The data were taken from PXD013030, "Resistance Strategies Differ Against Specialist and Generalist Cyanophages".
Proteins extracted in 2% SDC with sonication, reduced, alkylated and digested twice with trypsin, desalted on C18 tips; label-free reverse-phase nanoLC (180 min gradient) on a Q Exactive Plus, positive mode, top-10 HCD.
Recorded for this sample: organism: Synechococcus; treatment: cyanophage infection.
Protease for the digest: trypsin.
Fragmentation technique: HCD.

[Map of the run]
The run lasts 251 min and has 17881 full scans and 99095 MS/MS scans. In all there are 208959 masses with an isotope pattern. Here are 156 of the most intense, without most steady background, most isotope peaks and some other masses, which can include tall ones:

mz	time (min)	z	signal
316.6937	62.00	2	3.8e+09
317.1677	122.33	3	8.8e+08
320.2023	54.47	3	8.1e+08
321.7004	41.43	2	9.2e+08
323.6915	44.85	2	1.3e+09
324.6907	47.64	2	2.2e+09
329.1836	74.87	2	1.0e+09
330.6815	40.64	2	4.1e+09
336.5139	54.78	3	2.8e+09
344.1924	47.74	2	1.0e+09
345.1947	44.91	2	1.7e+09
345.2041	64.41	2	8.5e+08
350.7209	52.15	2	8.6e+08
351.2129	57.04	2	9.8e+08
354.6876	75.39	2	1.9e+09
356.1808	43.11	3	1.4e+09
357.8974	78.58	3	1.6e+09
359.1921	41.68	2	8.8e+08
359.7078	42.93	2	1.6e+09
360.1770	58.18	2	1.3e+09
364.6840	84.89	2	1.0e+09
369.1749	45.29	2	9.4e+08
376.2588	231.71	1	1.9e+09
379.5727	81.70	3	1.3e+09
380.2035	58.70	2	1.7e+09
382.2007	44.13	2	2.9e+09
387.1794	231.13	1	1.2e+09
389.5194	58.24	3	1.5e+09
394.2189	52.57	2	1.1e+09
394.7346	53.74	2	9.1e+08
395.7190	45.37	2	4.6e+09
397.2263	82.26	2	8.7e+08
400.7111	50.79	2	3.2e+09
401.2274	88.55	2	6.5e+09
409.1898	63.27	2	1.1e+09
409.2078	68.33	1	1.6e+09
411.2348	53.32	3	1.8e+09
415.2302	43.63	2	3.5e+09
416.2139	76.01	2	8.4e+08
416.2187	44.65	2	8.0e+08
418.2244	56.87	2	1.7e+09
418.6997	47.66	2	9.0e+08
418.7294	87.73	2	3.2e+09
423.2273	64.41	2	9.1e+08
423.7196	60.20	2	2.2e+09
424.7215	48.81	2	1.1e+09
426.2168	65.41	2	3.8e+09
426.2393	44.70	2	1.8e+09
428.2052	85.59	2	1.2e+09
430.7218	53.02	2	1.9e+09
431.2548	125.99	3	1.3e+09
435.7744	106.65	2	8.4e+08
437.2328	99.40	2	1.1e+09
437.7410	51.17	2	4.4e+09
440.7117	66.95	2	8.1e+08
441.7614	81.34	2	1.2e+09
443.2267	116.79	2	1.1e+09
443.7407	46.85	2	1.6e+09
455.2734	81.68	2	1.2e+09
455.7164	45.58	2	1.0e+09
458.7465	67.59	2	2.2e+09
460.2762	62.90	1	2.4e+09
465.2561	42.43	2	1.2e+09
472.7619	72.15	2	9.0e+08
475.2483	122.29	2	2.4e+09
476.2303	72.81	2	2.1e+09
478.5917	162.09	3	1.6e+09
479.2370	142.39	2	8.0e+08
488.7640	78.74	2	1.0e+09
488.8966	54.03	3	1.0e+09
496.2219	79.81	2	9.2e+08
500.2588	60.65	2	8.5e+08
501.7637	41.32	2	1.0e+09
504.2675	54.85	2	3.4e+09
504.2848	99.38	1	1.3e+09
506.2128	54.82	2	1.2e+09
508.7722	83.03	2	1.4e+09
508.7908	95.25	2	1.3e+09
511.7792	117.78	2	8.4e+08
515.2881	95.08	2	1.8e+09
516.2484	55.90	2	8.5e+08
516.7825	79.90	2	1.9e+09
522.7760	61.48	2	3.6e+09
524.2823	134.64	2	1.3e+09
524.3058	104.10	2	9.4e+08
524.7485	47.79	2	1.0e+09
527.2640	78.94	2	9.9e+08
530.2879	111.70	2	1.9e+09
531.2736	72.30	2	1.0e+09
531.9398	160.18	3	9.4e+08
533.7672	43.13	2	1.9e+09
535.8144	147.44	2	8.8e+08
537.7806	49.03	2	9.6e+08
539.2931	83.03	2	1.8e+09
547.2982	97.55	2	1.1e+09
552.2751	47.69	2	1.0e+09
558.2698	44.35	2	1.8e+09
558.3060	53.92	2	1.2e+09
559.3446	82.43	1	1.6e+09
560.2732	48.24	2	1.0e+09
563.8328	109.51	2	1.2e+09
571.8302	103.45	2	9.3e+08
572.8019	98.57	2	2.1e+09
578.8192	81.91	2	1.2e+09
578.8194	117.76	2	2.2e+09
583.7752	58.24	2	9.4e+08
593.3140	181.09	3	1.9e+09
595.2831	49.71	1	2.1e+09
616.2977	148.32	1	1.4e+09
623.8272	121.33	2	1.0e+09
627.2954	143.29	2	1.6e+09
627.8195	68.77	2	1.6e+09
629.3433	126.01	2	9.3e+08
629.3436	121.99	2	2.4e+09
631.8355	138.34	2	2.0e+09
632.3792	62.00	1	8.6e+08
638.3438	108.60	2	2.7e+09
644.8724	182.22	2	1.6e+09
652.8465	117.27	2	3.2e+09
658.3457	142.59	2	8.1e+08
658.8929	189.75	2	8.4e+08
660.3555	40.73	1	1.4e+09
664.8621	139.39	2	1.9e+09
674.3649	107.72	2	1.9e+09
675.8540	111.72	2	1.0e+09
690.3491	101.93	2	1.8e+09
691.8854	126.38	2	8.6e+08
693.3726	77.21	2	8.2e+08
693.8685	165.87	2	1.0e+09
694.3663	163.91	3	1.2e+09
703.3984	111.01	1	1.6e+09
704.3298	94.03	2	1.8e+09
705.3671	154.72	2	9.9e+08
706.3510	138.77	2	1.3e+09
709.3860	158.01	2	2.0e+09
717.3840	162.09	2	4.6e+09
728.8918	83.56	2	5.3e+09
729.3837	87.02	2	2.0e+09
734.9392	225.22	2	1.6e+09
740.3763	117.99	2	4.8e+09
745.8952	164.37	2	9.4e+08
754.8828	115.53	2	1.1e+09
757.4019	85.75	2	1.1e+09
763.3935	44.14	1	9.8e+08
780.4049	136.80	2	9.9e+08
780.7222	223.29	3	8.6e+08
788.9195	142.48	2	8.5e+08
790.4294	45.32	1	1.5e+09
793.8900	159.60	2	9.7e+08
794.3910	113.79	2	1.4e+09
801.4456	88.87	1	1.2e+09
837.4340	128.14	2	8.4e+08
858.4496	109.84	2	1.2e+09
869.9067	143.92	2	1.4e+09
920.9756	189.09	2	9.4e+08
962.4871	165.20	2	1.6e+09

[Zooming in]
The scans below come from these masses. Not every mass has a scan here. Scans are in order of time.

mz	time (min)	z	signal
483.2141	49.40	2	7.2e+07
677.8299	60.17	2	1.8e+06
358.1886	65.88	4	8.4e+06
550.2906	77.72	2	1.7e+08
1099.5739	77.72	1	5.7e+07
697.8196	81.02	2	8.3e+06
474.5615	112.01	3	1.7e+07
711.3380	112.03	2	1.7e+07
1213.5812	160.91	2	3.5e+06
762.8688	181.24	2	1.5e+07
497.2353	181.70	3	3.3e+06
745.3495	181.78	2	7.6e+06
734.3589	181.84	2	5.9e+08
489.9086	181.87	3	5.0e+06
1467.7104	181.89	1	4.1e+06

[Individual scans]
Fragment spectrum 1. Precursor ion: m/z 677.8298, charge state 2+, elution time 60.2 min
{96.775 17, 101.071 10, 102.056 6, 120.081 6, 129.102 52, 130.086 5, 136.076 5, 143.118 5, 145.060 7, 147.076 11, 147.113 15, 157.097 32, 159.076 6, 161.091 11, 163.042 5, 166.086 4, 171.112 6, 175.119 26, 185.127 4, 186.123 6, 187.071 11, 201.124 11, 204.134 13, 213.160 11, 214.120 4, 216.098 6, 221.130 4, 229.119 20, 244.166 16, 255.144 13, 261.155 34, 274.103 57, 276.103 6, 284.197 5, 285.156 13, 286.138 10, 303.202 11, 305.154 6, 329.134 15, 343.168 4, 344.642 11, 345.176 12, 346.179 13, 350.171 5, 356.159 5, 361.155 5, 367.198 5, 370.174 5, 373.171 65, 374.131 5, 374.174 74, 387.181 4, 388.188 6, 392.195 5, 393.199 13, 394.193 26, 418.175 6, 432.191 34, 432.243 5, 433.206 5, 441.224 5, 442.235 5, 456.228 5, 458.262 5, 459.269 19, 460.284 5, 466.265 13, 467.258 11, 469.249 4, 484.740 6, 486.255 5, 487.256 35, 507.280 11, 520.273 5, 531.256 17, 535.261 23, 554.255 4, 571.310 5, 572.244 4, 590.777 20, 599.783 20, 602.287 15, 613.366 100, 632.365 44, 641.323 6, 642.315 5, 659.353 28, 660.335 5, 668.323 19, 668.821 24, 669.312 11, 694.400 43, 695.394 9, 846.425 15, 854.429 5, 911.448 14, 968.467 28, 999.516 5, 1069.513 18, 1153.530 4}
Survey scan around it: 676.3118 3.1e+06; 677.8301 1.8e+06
Leading candidate: GVETGGC[+57.0215]PHTAIR
Confidence: very high
Could also be: none found
Ions assigned: 102.056 immonium E, 129.102 a2, 157.097 b2, 175.119 y1, 216.098 int(TGG), 286.138 b3, 387.181 b4, 456.228 y8^2+, 460.284 y4, 484.740 y9^2+, 535.261 y10^2+, 590.777 b12^2+, 599.783 y11^2+, 668.821 prec-H2O^2+, 669.312 prec-NH3^2+, 694.400 y6, 854.429 y7, 911.448 y8, 968.467 y9, 1069.513 y10

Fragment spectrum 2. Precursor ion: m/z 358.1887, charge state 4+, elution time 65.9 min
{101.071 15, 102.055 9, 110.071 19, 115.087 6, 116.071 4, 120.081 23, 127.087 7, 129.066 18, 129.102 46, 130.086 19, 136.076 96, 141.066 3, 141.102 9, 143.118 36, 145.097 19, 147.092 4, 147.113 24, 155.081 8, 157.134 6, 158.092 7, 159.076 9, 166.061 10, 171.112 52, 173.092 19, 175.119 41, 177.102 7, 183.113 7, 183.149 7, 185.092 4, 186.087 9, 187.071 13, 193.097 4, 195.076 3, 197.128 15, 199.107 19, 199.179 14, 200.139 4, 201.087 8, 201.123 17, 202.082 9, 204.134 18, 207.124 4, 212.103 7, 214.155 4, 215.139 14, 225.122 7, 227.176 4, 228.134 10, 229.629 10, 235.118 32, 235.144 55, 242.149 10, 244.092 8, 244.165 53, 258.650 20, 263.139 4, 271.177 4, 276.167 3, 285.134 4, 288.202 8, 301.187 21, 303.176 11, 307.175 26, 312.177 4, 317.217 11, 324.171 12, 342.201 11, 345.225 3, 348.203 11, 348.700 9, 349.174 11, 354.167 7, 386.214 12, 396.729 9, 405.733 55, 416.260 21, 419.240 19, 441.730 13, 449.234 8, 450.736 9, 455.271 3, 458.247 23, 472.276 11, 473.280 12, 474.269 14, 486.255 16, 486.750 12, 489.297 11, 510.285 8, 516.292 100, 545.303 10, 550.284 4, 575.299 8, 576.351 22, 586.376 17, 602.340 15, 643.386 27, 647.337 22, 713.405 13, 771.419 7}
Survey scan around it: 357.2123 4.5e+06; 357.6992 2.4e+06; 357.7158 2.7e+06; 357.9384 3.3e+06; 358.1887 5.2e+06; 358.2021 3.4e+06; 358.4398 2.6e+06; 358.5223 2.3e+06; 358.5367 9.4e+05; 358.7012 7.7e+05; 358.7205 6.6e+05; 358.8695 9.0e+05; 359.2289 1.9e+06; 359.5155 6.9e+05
Leading candidate: LLDPASNAPTHHR via the M+1 peak
Confidence: high
Could also be: none found
Ions assigned: 110.071 immonium H, 158.092 y1-NH3, 175.119 y1, 199.179 a2, 225.122 y3^2+, 227.176 b2, 312.177 y2, 324.171 y5^2+, 342.201 b3, 449.234 y3, 510.285 b5, 550.284 y4, 647.337 y5

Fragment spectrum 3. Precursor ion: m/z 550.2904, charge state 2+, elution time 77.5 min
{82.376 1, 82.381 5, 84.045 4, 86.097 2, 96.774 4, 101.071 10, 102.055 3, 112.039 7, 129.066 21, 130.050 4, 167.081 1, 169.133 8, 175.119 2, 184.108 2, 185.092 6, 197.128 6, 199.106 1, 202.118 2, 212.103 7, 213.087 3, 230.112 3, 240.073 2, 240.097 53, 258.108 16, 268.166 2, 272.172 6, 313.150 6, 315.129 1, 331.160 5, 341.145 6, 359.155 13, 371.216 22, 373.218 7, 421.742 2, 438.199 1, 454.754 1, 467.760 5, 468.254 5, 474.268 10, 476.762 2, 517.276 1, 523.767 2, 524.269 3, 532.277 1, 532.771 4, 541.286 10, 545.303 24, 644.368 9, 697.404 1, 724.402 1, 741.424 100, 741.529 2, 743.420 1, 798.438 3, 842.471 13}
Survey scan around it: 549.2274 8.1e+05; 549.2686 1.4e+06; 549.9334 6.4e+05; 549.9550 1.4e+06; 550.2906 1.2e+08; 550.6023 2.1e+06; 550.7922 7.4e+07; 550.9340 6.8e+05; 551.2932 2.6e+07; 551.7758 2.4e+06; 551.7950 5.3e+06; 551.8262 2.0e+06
Leading candidate: [+42.0106]-SQTPVATTPR
Confidence: very high
Could also be: none found
Ions assigned: 84.045 immonium Q-NH3, 101.071 immonium Q, 102.055 a1, 130.050 b1, 169.133 int(PV-CO), 175.119 y1, 197.128 int(PV), 199.106 int(TP), 230.112 a2, 240.097 b2-H2O, 258.108 b2, 268.166 int(PVA), 272.172 y2, 331.160 a3, 341.145 b3-H2O, 359.155 b3, 371.216 y7^2+, 373.218 y3, 421.742 y8^2+, 438.199 b4-H2O, 474.268 y4, 476.762 y9-H2O^2+, 541.286 prec-H2O^2+, 545.303 y5, 644.368 y6, 724.402 y7-NH3, 741.424 y7, 842.471 y8

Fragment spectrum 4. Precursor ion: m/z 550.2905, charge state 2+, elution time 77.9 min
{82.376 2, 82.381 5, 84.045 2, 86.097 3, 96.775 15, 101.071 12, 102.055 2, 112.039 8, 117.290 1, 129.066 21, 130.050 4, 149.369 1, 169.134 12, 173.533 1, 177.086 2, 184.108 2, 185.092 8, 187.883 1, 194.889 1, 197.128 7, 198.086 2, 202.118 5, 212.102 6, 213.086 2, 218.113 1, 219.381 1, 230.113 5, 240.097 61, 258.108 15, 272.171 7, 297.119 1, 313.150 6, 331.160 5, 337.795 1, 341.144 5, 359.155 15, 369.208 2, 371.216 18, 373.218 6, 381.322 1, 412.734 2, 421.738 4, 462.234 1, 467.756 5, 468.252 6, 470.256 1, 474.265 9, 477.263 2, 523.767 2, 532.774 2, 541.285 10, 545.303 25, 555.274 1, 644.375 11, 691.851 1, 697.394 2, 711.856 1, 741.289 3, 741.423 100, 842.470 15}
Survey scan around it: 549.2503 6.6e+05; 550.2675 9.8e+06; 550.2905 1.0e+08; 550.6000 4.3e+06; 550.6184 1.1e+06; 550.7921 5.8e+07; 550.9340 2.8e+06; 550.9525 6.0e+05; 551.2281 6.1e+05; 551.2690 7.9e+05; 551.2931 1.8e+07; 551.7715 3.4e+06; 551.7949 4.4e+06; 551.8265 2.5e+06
The same precursor as scan 3 and at about the same time. The peaks in common include scan 3's y3, y4, y5, y6, y7, y7^2+, y8 and y8^2+.
Leading candidate: [+42.0106]-SQTPVATTPR
Confidence: very high
Could also be: none found
Ions assigned: 84.045 immonium Q-NH3, 101.071 immonium Q, 102.055 a1, 130.050 b1, 169.134 int(PV-CO), 197.128 int(PV), 230.113 a2, 240.097 b2-H2O, 258.108 b2, 272.171 y2, 331.160 a3, 341.144 b3-H2O, 359.155 b3, 371.216 y7^2+, 373.218 y3, 412.734 y8-H2O^2+, 421.738 y8^2+, 470.256 int(PVATT), 474.265 y4, 541.285 prec-H2O^2+, 545.303 y5, 555.274 b5, 644.375 y6, 741.423 y7, 842.470 y8

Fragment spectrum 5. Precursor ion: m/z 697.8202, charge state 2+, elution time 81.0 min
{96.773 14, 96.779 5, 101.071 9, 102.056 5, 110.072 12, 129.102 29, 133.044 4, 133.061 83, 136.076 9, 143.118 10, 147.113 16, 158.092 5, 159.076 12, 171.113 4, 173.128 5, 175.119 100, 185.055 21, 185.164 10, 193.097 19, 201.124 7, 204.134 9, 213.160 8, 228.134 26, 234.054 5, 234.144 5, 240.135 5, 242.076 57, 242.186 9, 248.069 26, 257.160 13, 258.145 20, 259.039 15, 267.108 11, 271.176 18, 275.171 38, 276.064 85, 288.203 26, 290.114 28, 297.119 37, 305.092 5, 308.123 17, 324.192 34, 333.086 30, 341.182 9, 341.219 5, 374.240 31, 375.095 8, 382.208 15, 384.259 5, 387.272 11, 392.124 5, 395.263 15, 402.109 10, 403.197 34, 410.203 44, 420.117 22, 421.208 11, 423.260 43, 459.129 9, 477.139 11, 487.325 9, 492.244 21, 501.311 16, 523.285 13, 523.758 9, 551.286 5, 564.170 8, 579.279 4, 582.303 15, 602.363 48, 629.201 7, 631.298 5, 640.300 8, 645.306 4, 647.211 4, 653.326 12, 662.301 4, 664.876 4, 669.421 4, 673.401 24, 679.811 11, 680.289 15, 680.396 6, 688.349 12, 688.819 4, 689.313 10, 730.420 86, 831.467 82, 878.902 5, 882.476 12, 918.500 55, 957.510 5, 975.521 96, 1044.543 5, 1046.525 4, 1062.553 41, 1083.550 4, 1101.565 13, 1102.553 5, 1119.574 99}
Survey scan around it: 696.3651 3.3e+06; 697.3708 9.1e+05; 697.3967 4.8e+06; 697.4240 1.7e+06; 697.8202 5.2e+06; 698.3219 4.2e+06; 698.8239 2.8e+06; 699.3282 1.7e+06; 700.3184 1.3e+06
Leading candidate: DC[+57.0215]GSGSTGATNVLR
Confidence: very high
Could also be: none found
Ions assigned: 133.044 immonium C(cam), 158.092 y1-NH3, 159.076 int(TG), 175.119 y1, 185.164 int(VL-CO), 213.160 int(VL), 248.069 a2, 271.176 y2-NH3, 276.064 b2, 288.203 y2, 305.092 a3, 333.086 b3, 387.272 y3, 392.124 a4, 402.109 b4-H2O, 420.117 b4, 459.129 b5-H2O, 477.139 b5, 501.311 y4, 551.286 y12-H2O^2+, 564.170 b6, 602.363 y5, 631.298 y13-H2O^2+, 640.300 y13^2+, 647.211 b7-H2O, 673.401 y6, 688.819 prec-H2O^2+, 730.420 y7, 831.467 y8, 918.500 y9, 957.510 y10-H2O, 975.521 y10, 1044.543 y11-H2O, 1062.553 y11, 1101.565 y12-H2O, 1102.553 y12-NH3, 1119.574 y12

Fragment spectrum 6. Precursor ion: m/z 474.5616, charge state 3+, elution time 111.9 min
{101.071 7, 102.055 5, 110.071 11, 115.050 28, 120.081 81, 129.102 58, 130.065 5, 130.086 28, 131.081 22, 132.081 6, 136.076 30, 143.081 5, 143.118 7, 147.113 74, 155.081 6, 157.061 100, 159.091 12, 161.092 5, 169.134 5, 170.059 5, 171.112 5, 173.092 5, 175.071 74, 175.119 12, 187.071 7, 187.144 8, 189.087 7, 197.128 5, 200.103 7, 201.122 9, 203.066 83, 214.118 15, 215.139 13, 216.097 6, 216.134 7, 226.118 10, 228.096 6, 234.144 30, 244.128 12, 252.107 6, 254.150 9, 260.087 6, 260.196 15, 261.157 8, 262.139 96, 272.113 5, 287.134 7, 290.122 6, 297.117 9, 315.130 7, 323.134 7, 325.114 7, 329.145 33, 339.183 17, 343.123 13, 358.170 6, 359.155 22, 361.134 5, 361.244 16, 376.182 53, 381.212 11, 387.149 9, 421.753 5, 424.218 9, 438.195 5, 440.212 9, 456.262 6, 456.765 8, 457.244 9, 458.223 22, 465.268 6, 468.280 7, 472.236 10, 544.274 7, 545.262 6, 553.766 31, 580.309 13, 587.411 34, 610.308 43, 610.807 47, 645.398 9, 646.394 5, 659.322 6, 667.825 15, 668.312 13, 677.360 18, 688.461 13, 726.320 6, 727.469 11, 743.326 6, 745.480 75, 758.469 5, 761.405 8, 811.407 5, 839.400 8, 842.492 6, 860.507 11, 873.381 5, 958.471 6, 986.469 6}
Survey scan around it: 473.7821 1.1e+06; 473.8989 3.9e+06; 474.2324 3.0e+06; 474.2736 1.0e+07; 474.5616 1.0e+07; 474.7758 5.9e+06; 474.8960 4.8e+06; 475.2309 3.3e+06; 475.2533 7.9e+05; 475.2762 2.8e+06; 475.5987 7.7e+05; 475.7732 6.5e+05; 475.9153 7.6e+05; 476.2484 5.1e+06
Leading candidate: SDLYRENYFSK
Confidence: very high
Could also be: none found
Ions assigned: 102.055 immonium E, 120.081 immonium F, 129.102 y1-H2O, 130.086 y1-NH3, 136.076 immonium Y, 147.113 y1, 175.071 a2, 203.066 b2, 216.134 y2-H2O, 234.144 y2, 381.212 y3, 472.236 y7^2+, 544.274 y4, 553.766 y8^2+, 610.308 y9^2+, 610.807 y9^2+ isotope, 667.825 y10^2+
Likely interfering peptide: SDGTILTIK, charge 2, m/z 474.27; its peaks: 260.087 b3, 260.196 y2, 361.134 b4, 361.244 y3, 587.411 y5, 688.461 y6, 745.480 y7, 860.507 y8

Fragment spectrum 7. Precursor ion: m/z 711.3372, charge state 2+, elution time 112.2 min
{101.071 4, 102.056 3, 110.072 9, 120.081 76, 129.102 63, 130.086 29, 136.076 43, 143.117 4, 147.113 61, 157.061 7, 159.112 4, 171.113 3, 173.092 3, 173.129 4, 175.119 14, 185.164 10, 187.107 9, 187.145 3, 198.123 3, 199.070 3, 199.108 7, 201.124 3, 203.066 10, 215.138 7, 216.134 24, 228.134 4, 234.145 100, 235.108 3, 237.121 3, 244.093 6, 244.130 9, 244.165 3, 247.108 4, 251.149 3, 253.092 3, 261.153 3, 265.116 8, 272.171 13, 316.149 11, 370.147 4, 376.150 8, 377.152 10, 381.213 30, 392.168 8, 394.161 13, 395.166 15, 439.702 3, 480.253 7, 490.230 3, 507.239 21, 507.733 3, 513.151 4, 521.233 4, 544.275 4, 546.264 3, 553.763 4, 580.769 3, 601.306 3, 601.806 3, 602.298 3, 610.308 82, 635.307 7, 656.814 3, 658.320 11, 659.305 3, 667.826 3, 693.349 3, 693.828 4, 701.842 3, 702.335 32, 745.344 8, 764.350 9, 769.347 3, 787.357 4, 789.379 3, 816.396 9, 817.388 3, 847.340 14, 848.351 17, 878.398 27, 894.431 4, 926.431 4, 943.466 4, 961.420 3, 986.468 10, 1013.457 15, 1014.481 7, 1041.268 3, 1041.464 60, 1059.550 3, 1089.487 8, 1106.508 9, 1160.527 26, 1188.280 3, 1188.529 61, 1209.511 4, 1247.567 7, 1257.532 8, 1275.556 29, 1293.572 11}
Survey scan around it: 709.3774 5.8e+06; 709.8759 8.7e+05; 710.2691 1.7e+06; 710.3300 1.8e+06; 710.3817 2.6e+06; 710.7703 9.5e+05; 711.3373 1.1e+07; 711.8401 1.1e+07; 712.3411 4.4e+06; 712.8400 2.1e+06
Same neutral mass as scan 6, at another charge and at about the same time. Shared peaks include that scan's b2, y1, y2, y3, y4, y8^2+, y9^2+ and y10^2+.
Leading candidate: SDLYRENYFSK
Confidence: very high
Could also be: none found
Ions assigned: 102.056 immonium E, 120.081 immonium F, 129.102 y1-H2O, 130.086 y1-NH3, 136.076 immonium Y, 147.113 y1, 203.066 b2, 216.134 y2-H2O, 234.145 y2, 235.108 int(FS), 244.093 int(EN), 316.149 b3, 381.213 y3, 439.702 b7^2+, 521.233 b8^2+, 544.275 y4, 553.763 y8^2+, 601.306 y9-H2O^2+, 601.806 y9-H2O^2+ isotope, 610.308 y9^2+, 635.307 b5, 658.320 y5, 659.305 y10-NH3^2+, 667.826 y10^2+, 702.335 prec-H2O^2+, 764.350 b6, 769.347 y6-H2O, 787.357 y6, 878.398 b7, 926.431 y7-NH3, 943.466 y7, 1041.464 b8, 1089.487 y8-NH3, 1106.508 y8, 1160.527 a9, 1188.529 b9, 1247.567 a10, 1257.532 b10-H2O, 1275.556 b10

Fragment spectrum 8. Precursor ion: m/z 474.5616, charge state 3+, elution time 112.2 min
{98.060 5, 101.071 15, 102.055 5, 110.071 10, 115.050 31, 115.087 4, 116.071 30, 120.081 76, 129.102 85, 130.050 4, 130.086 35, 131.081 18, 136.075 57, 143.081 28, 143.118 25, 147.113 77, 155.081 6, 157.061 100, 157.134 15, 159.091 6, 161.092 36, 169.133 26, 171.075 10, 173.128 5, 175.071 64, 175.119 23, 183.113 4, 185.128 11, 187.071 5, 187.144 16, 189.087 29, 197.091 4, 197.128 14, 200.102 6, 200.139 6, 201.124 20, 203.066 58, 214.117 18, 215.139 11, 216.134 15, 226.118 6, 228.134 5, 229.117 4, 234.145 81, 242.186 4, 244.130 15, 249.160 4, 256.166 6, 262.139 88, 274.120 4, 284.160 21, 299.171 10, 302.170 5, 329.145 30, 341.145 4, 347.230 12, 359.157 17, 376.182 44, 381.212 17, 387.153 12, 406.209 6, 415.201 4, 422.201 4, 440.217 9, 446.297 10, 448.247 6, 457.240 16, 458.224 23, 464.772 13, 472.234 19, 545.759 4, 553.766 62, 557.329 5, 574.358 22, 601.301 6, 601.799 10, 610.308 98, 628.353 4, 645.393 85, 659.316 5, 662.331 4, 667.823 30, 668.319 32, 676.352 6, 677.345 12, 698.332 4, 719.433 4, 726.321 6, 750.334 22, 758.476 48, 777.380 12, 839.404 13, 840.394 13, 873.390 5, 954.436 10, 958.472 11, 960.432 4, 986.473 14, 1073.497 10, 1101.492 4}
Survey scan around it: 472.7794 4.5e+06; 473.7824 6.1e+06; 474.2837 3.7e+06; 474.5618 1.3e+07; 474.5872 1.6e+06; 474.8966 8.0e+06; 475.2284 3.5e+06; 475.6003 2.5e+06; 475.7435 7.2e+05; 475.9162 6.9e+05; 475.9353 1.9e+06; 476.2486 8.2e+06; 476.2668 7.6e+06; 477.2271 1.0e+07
The same precursor as scan 6 and at about the same time. Recurring here: scan 6's b2, y1, y2, y3, y7^2+, y8^2+, y9^2+ and y10^2+.
Leading candidate: SDLYRENYFSK
Confidence: very high
Could also be: none found
Ions assigned: 102.055 immonium E, 120.081 immonium F, 129.102 y1-H2O, 130.086 y1-NH3, 136.075 immonium Y, 147.113 y1, 175.071 a2, 203.066 b2, 216.134 y2-H2O, 234.145 y2, 381.212 y3, 472.234 y7^2+, 553.766 y8^2+, 601.301 y9-H2O^2+, 601.799 y9-NH3^2+, 610.308 y9^2+, 667.823 y10^2+, 668.319 y10^2+ isotope

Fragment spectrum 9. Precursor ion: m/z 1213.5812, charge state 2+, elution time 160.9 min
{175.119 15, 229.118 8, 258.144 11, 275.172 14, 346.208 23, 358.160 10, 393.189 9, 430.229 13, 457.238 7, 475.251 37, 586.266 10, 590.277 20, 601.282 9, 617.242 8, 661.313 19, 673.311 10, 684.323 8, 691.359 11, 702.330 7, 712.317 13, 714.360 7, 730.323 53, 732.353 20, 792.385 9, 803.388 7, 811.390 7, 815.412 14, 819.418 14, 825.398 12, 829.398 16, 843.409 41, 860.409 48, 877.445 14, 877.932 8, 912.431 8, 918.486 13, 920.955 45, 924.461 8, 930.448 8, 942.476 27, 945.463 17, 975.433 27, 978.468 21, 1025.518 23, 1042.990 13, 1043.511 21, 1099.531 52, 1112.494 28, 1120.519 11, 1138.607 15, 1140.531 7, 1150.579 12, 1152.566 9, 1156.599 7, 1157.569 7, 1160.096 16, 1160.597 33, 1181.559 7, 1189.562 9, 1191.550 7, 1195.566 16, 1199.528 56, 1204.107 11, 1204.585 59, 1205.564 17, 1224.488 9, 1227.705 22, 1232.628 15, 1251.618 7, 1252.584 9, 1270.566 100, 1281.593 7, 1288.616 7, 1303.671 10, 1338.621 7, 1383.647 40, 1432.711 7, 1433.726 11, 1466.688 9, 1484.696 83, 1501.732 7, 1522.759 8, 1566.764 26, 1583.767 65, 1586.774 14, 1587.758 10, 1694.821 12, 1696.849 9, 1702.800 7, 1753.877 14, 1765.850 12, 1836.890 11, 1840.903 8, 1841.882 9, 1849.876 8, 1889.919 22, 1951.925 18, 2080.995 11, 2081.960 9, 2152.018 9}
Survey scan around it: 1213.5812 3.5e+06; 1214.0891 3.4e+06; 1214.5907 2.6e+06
Leading candidate: IDIEDSGIVTIASHDGAAADEAQK
Confidence: high
Could also be: none found
Ions assigned: 229.118 b2, 258.144 y2-NH3, 275.172 y2, 346.208 y3, 358.160 int(DIE), 457.238 y4-H2O, 475.251 y4, 586.266 b5, 590.277 y5, 661.313 y6, 702.330 a7, 712.317 b7-H2O, 730.323 b7, 732.353 y7, 792.385 y16^2+, 803.388 y8, 815.412 a8, 825.398 b8-H2O, 843.409 b8, 860.409 y9, 877.445 y18^2+, 920.955 y19^2+, 924.461 b9-H2O, 942.476 b9, 975.433 y10, 978.468 y20^2+, 1025.518 b10-H2O, 1042.990 y21^2+, 1099.531 y22^2+, 1112.494 y11, 1138.607 b11-H2O, 1140.531 b23^2+, 1156.599 b11, 1199.528 y12, 1204.585 prec-H2O^2+, 1270.566 y13, 1383.647 y14, 1433.726 b14-H2O, 1466.688 y15-H2O, 1484.696 y15, 1566.764 b15, 1583.767 y16, 1694.821 b17, 1696.849 y17, 1753.877 y18, 1765.850 b18, 1836.890 b19, 1840.903 y19, 1951.925 b20, 2152.018 b22

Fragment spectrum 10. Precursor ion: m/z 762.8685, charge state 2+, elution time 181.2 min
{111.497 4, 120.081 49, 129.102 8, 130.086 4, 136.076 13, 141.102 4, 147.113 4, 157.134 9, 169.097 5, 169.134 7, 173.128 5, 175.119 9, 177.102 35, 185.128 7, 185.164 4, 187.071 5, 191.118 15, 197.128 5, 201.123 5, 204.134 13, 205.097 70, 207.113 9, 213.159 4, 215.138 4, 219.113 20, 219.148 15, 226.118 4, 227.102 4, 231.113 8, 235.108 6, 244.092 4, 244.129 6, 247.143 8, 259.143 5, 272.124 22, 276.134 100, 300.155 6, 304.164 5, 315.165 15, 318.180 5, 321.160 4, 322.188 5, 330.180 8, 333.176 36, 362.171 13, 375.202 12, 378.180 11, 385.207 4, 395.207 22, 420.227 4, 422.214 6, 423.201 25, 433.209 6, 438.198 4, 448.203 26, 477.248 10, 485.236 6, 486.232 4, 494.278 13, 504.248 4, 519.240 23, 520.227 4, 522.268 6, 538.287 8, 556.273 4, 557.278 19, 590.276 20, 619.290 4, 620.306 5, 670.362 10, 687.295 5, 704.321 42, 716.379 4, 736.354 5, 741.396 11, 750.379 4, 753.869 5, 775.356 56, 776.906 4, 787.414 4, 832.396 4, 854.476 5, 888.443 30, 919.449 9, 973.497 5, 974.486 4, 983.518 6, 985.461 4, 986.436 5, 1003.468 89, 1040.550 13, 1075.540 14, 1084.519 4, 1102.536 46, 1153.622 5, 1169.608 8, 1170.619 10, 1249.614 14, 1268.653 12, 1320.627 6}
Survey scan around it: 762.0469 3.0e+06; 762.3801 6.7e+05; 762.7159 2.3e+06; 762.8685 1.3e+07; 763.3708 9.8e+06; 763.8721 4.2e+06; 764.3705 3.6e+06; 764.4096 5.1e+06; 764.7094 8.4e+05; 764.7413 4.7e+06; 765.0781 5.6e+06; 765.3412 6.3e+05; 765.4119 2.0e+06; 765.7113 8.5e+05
Leading candidate: GFAFVDLANAADE[+57.0215]K
Confidence: moderate
Could also be: none found
Ions assigned: 120.081 immonium F, 129.102 y1-H2O, 130.086 y1-NH3, 147.113 y1, 157.134 int(LA-CO), 177.102 a2, 185.128 int(LA), 187.071 int(AD), 191.118 int(FA-CO), 205.097 b2, 219.113 int(FA), 219.148 int(FV-CO), 247.143 int(FV), 276.134 b3, 300.155 int(DLA), 315.165 y2-H2O, 318.180 int(AFV), 333.176 y2, 362.171 int(FVD), 395.207 a4, 423.201 b4, 433.209 int(AFVD), 448.203 y3, 494.278 a5, 519.240 y4, 522.268 b5, 590.276 y5, 619.290 b6-H2O, 687.295 y6-NH3, 704.321 y6, 750.379 b7, 753.869 prec-H2O^2+, 775.356 y7, 888.443 y8, 985.461 y9-H2O, 986.436 y9-NH3, 1003.468 y9, 1084.519 y10-H2O, 1102.536 y10, 1249.614 y11

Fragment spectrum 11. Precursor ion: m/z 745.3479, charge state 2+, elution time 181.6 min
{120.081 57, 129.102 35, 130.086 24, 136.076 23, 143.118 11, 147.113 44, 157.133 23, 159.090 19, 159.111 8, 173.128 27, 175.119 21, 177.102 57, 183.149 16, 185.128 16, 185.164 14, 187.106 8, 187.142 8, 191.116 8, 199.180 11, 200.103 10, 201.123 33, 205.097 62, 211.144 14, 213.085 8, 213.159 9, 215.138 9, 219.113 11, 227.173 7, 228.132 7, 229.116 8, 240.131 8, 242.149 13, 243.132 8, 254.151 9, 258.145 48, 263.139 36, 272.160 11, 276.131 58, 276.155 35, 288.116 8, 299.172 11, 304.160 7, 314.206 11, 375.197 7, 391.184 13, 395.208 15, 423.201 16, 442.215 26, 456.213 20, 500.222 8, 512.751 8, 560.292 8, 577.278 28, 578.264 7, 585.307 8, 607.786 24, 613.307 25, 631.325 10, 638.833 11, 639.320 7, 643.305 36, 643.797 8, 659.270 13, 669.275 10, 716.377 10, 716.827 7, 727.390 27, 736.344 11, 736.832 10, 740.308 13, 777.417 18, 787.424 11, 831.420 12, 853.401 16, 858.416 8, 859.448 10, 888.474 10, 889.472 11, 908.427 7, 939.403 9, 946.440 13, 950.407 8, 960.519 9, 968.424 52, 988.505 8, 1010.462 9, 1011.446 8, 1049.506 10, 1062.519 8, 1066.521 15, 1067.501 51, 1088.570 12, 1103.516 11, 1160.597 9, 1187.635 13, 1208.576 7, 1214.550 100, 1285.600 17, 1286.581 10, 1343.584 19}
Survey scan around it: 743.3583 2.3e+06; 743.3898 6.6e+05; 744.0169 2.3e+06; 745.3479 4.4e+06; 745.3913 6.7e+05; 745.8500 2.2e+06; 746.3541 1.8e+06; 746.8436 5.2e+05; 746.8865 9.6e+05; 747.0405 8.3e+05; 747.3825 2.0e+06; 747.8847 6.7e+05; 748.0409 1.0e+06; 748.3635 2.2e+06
Leading candidate: GFAFVDLANAADEK and a sodium ion in place of a proton (+21.982 Da), position not fixed by the fragments
Confidence: high
Could also be: none found
Ions assigned: 120.081 immonium F, 129.102 y1-H2O, 130.086 y1-NH3, 147.113 y1, 157.133 int(LA-CO), 177.102 a2, 185.128 int(LA), 191.116 int(FA-CO), 201.123 int(DL-CO), 205.097 b2, 219.113 int(FA), 229.116 int(DL), 258.145 y2-H2O, 276.131 b3, 276.155 y2, 299.172 int(LAN), 395.208 a4, 423.201 b4, 607.786 y11^2+, 643.305 y12^2+, 669.275 y6, 736.344 prec-H2O^2+, 736.832 prec-NH3^2+, 740.308 y7, 853.401 y8, 950.407 y9-H2O, 968.424 y9, 1067.501 y10, 1214.550 b12, 1285.600 y12, 1343.584 b13

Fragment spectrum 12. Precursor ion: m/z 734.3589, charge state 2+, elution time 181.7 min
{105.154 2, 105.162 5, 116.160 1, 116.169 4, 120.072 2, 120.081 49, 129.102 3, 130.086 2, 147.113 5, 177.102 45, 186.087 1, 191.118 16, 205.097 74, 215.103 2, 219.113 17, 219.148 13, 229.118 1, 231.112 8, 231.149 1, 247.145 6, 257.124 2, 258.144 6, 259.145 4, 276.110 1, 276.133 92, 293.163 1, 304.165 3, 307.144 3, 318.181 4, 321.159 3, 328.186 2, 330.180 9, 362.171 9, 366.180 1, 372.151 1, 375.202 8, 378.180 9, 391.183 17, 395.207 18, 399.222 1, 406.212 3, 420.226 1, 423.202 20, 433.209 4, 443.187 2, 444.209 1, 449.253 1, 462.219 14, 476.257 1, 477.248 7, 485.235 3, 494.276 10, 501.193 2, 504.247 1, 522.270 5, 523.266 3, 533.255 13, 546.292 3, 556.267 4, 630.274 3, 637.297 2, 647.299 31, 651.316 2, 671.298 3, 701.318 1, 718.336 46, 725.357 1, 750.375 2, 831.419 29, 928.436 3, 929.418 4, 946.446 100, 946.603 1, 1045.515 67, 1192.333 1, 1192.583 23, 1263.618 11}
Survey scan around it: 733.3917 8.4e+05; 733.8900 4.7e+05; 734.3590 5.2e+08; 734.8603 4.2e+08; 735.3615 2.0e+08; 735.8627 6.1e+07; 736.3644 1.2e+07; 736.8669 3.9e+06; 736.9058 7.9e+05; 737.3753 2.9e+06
Relative to scan 11, the neutral mass is about 21.98 Da lighter. The peaks in common include that scan's b2, b3, b4 and y1. Moved by the same mass: that scan's y6 to 647.299, y7 to 718.336, y8 to 831.419, y9 to 946.446, y10 to 1045.515.
Leading candidate: GFAFVDLANAADEK
Confidence: very high
Could also be: none found
Ions assigned: 120.081 immonium F, 129.102 y1-H2O, 130.086 y1-NH3, 147.113 y1, 177.102 a2, 186.087 int(AN), 191.118 int(FA-CO), 205.097 b2, 215.103 int(VD), 219.113 int(FA), 219.148 int(FV-CO), 229.118 int(DL), 247.145 int(FV), 257.124 int(ANA), 258.144 y2-H2O, 276.133 b3, 318.181 int(AFV), 328.186 int(VDL), 362.171 int(FVD), 366.180 int(FAF), 372.151 int(NAAD), 391.183 y3, 395.207 a4, 399.222 int(VDLA), 423.202 b4, 433.209 int(AFVD), 444.209 y4-H2O, 462.219 y4, 494.276 a5, 522.270 b5, 523.266 y10^2+, 533.255 y5, 630.274 y6-NH3, 637.297 b6, 647.299 y6, 718.336 y7, 725.357 prec-H2O^2+, 750.375 b7, 831.419 y8, 928.436 y9-H2O, 929.418 y9-NH3, 946.446 y9, 1045.515 y10, 1263.618 y12

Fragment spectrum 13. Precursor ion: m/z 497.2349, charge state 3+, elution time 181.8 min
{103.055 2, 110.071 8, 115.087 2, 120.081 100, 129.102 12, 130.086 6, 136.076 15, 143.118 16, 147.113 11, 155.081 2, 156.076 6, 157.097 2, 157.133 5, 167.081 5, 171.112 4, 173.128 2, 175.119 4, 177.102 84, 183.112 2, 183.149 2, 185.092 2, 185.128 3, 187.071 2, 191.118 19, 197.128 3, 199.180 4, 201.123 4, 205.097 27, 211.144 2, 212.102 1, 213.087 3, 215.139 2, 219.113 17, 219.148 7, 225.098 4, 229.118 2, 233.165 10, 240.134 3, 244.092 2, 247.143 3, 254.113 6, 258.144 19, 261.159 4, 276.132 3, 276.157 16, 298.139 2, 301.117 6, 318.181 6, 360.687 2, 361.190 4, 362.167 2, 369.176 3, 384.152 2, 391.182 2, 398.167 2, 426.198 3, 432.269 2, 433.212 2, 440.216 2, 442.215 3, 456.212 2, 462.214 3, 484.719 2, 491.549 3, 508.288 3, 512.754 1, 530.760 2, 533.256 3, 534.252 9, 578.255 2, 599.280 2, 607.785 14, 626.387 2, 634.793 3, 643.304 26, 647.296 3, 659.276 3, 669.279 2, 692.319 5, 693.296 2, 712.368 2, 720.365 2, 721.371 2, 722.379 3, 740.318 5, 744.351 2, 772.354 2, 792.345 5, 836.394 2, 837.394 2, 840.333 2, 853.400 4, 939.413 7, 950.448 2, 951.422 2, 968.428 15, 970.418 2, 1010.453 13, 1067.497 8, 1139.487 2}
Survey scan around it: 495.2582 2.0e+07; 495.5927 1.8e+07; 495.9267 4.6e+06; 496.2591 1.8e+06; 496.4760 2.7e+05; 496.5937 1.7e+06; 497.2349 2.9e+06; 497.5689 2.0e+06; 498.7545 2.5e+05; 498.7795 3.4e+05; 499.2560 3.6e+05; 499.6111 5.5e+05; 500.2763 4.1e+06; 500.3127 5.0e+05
The same neutral mass as scan 11, in a different charge state and at about the same time. A modification may sit on another residue here, which would move the fragments between the two sites. Recurring here: scan 11's b2, b3, y1, y2, y9, y10, y11^2+ and y12^2+.
Leading candidate: GFAFVDLANAADEK plus a sodium ion in place of a proton (+21.982 Da), site not determined
Confidence: high
Could also be: none found
Ions assigned: 120.081 immonium F, 129.102 y1-H2O, 130.086 y1-NH3, 147.113 y1, 157.133 int(LA-CO), 177.102 a2, 185.128 int(LA), 187.071 int(AD), 191.118 int(FA-CO), 205.097 b2, 219.113 int(FA), 219.148 int(FV-CO), 247.143 int(FV), 258.144 y2-H2O, 276.132 b3, 276.157 y2, 318.181 int(AFV), 384.152 int(FVD[+21.9819]), 391.182 y3, 462.214 y4, 484.719 y9^2+, 533.256 y5, 534.252 y10^2+, 607.785 y11^2+, 634.793 y12-NH3^2+, 643.304 y12^2+, 647.296 y6, 659.276 b6, 968.428 y9, 1067.497 y10

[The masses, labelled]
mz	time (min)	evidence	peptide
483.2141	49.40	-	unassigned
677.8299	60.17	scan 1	GVETGGC[+57.0215]PHTAIR
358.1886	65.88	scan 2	LLDPASNAPTHHR via the M+1 peak
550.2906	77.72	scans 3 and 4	[+42.0106]-SQTPVATTPR
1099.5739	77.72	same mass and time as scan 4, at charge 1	[+42.0106]-SQTPVATTPR
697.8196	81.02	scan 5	DC[+57.0215]GSGSTGATNVLR
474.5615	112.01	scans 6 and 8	SDLYRENYFSK
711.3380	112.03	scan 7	SDLYRENYFSK
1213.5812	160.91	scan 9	IDIEDSGIVTIASHDGAAADEAQK
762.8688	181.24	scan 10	GFAFVDLANAADE[+57.0215]K (uncertain)
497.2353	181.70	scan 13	GFAFVDLANAADEK with a sodium ion in place of a proton (+21.982 Da) (unlocalised)
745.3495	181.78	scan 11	GFAFVDLANAADEK, carrying a sodium ion in place of a proton (+21.982 Da) at an undetermined site
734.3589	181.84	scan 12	GFAFVDLANAADEK
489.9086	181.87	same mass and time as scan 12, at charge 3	GFAFVDLANAADEK
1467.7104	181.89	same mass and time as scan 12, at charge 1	GFAFVDLANAADEK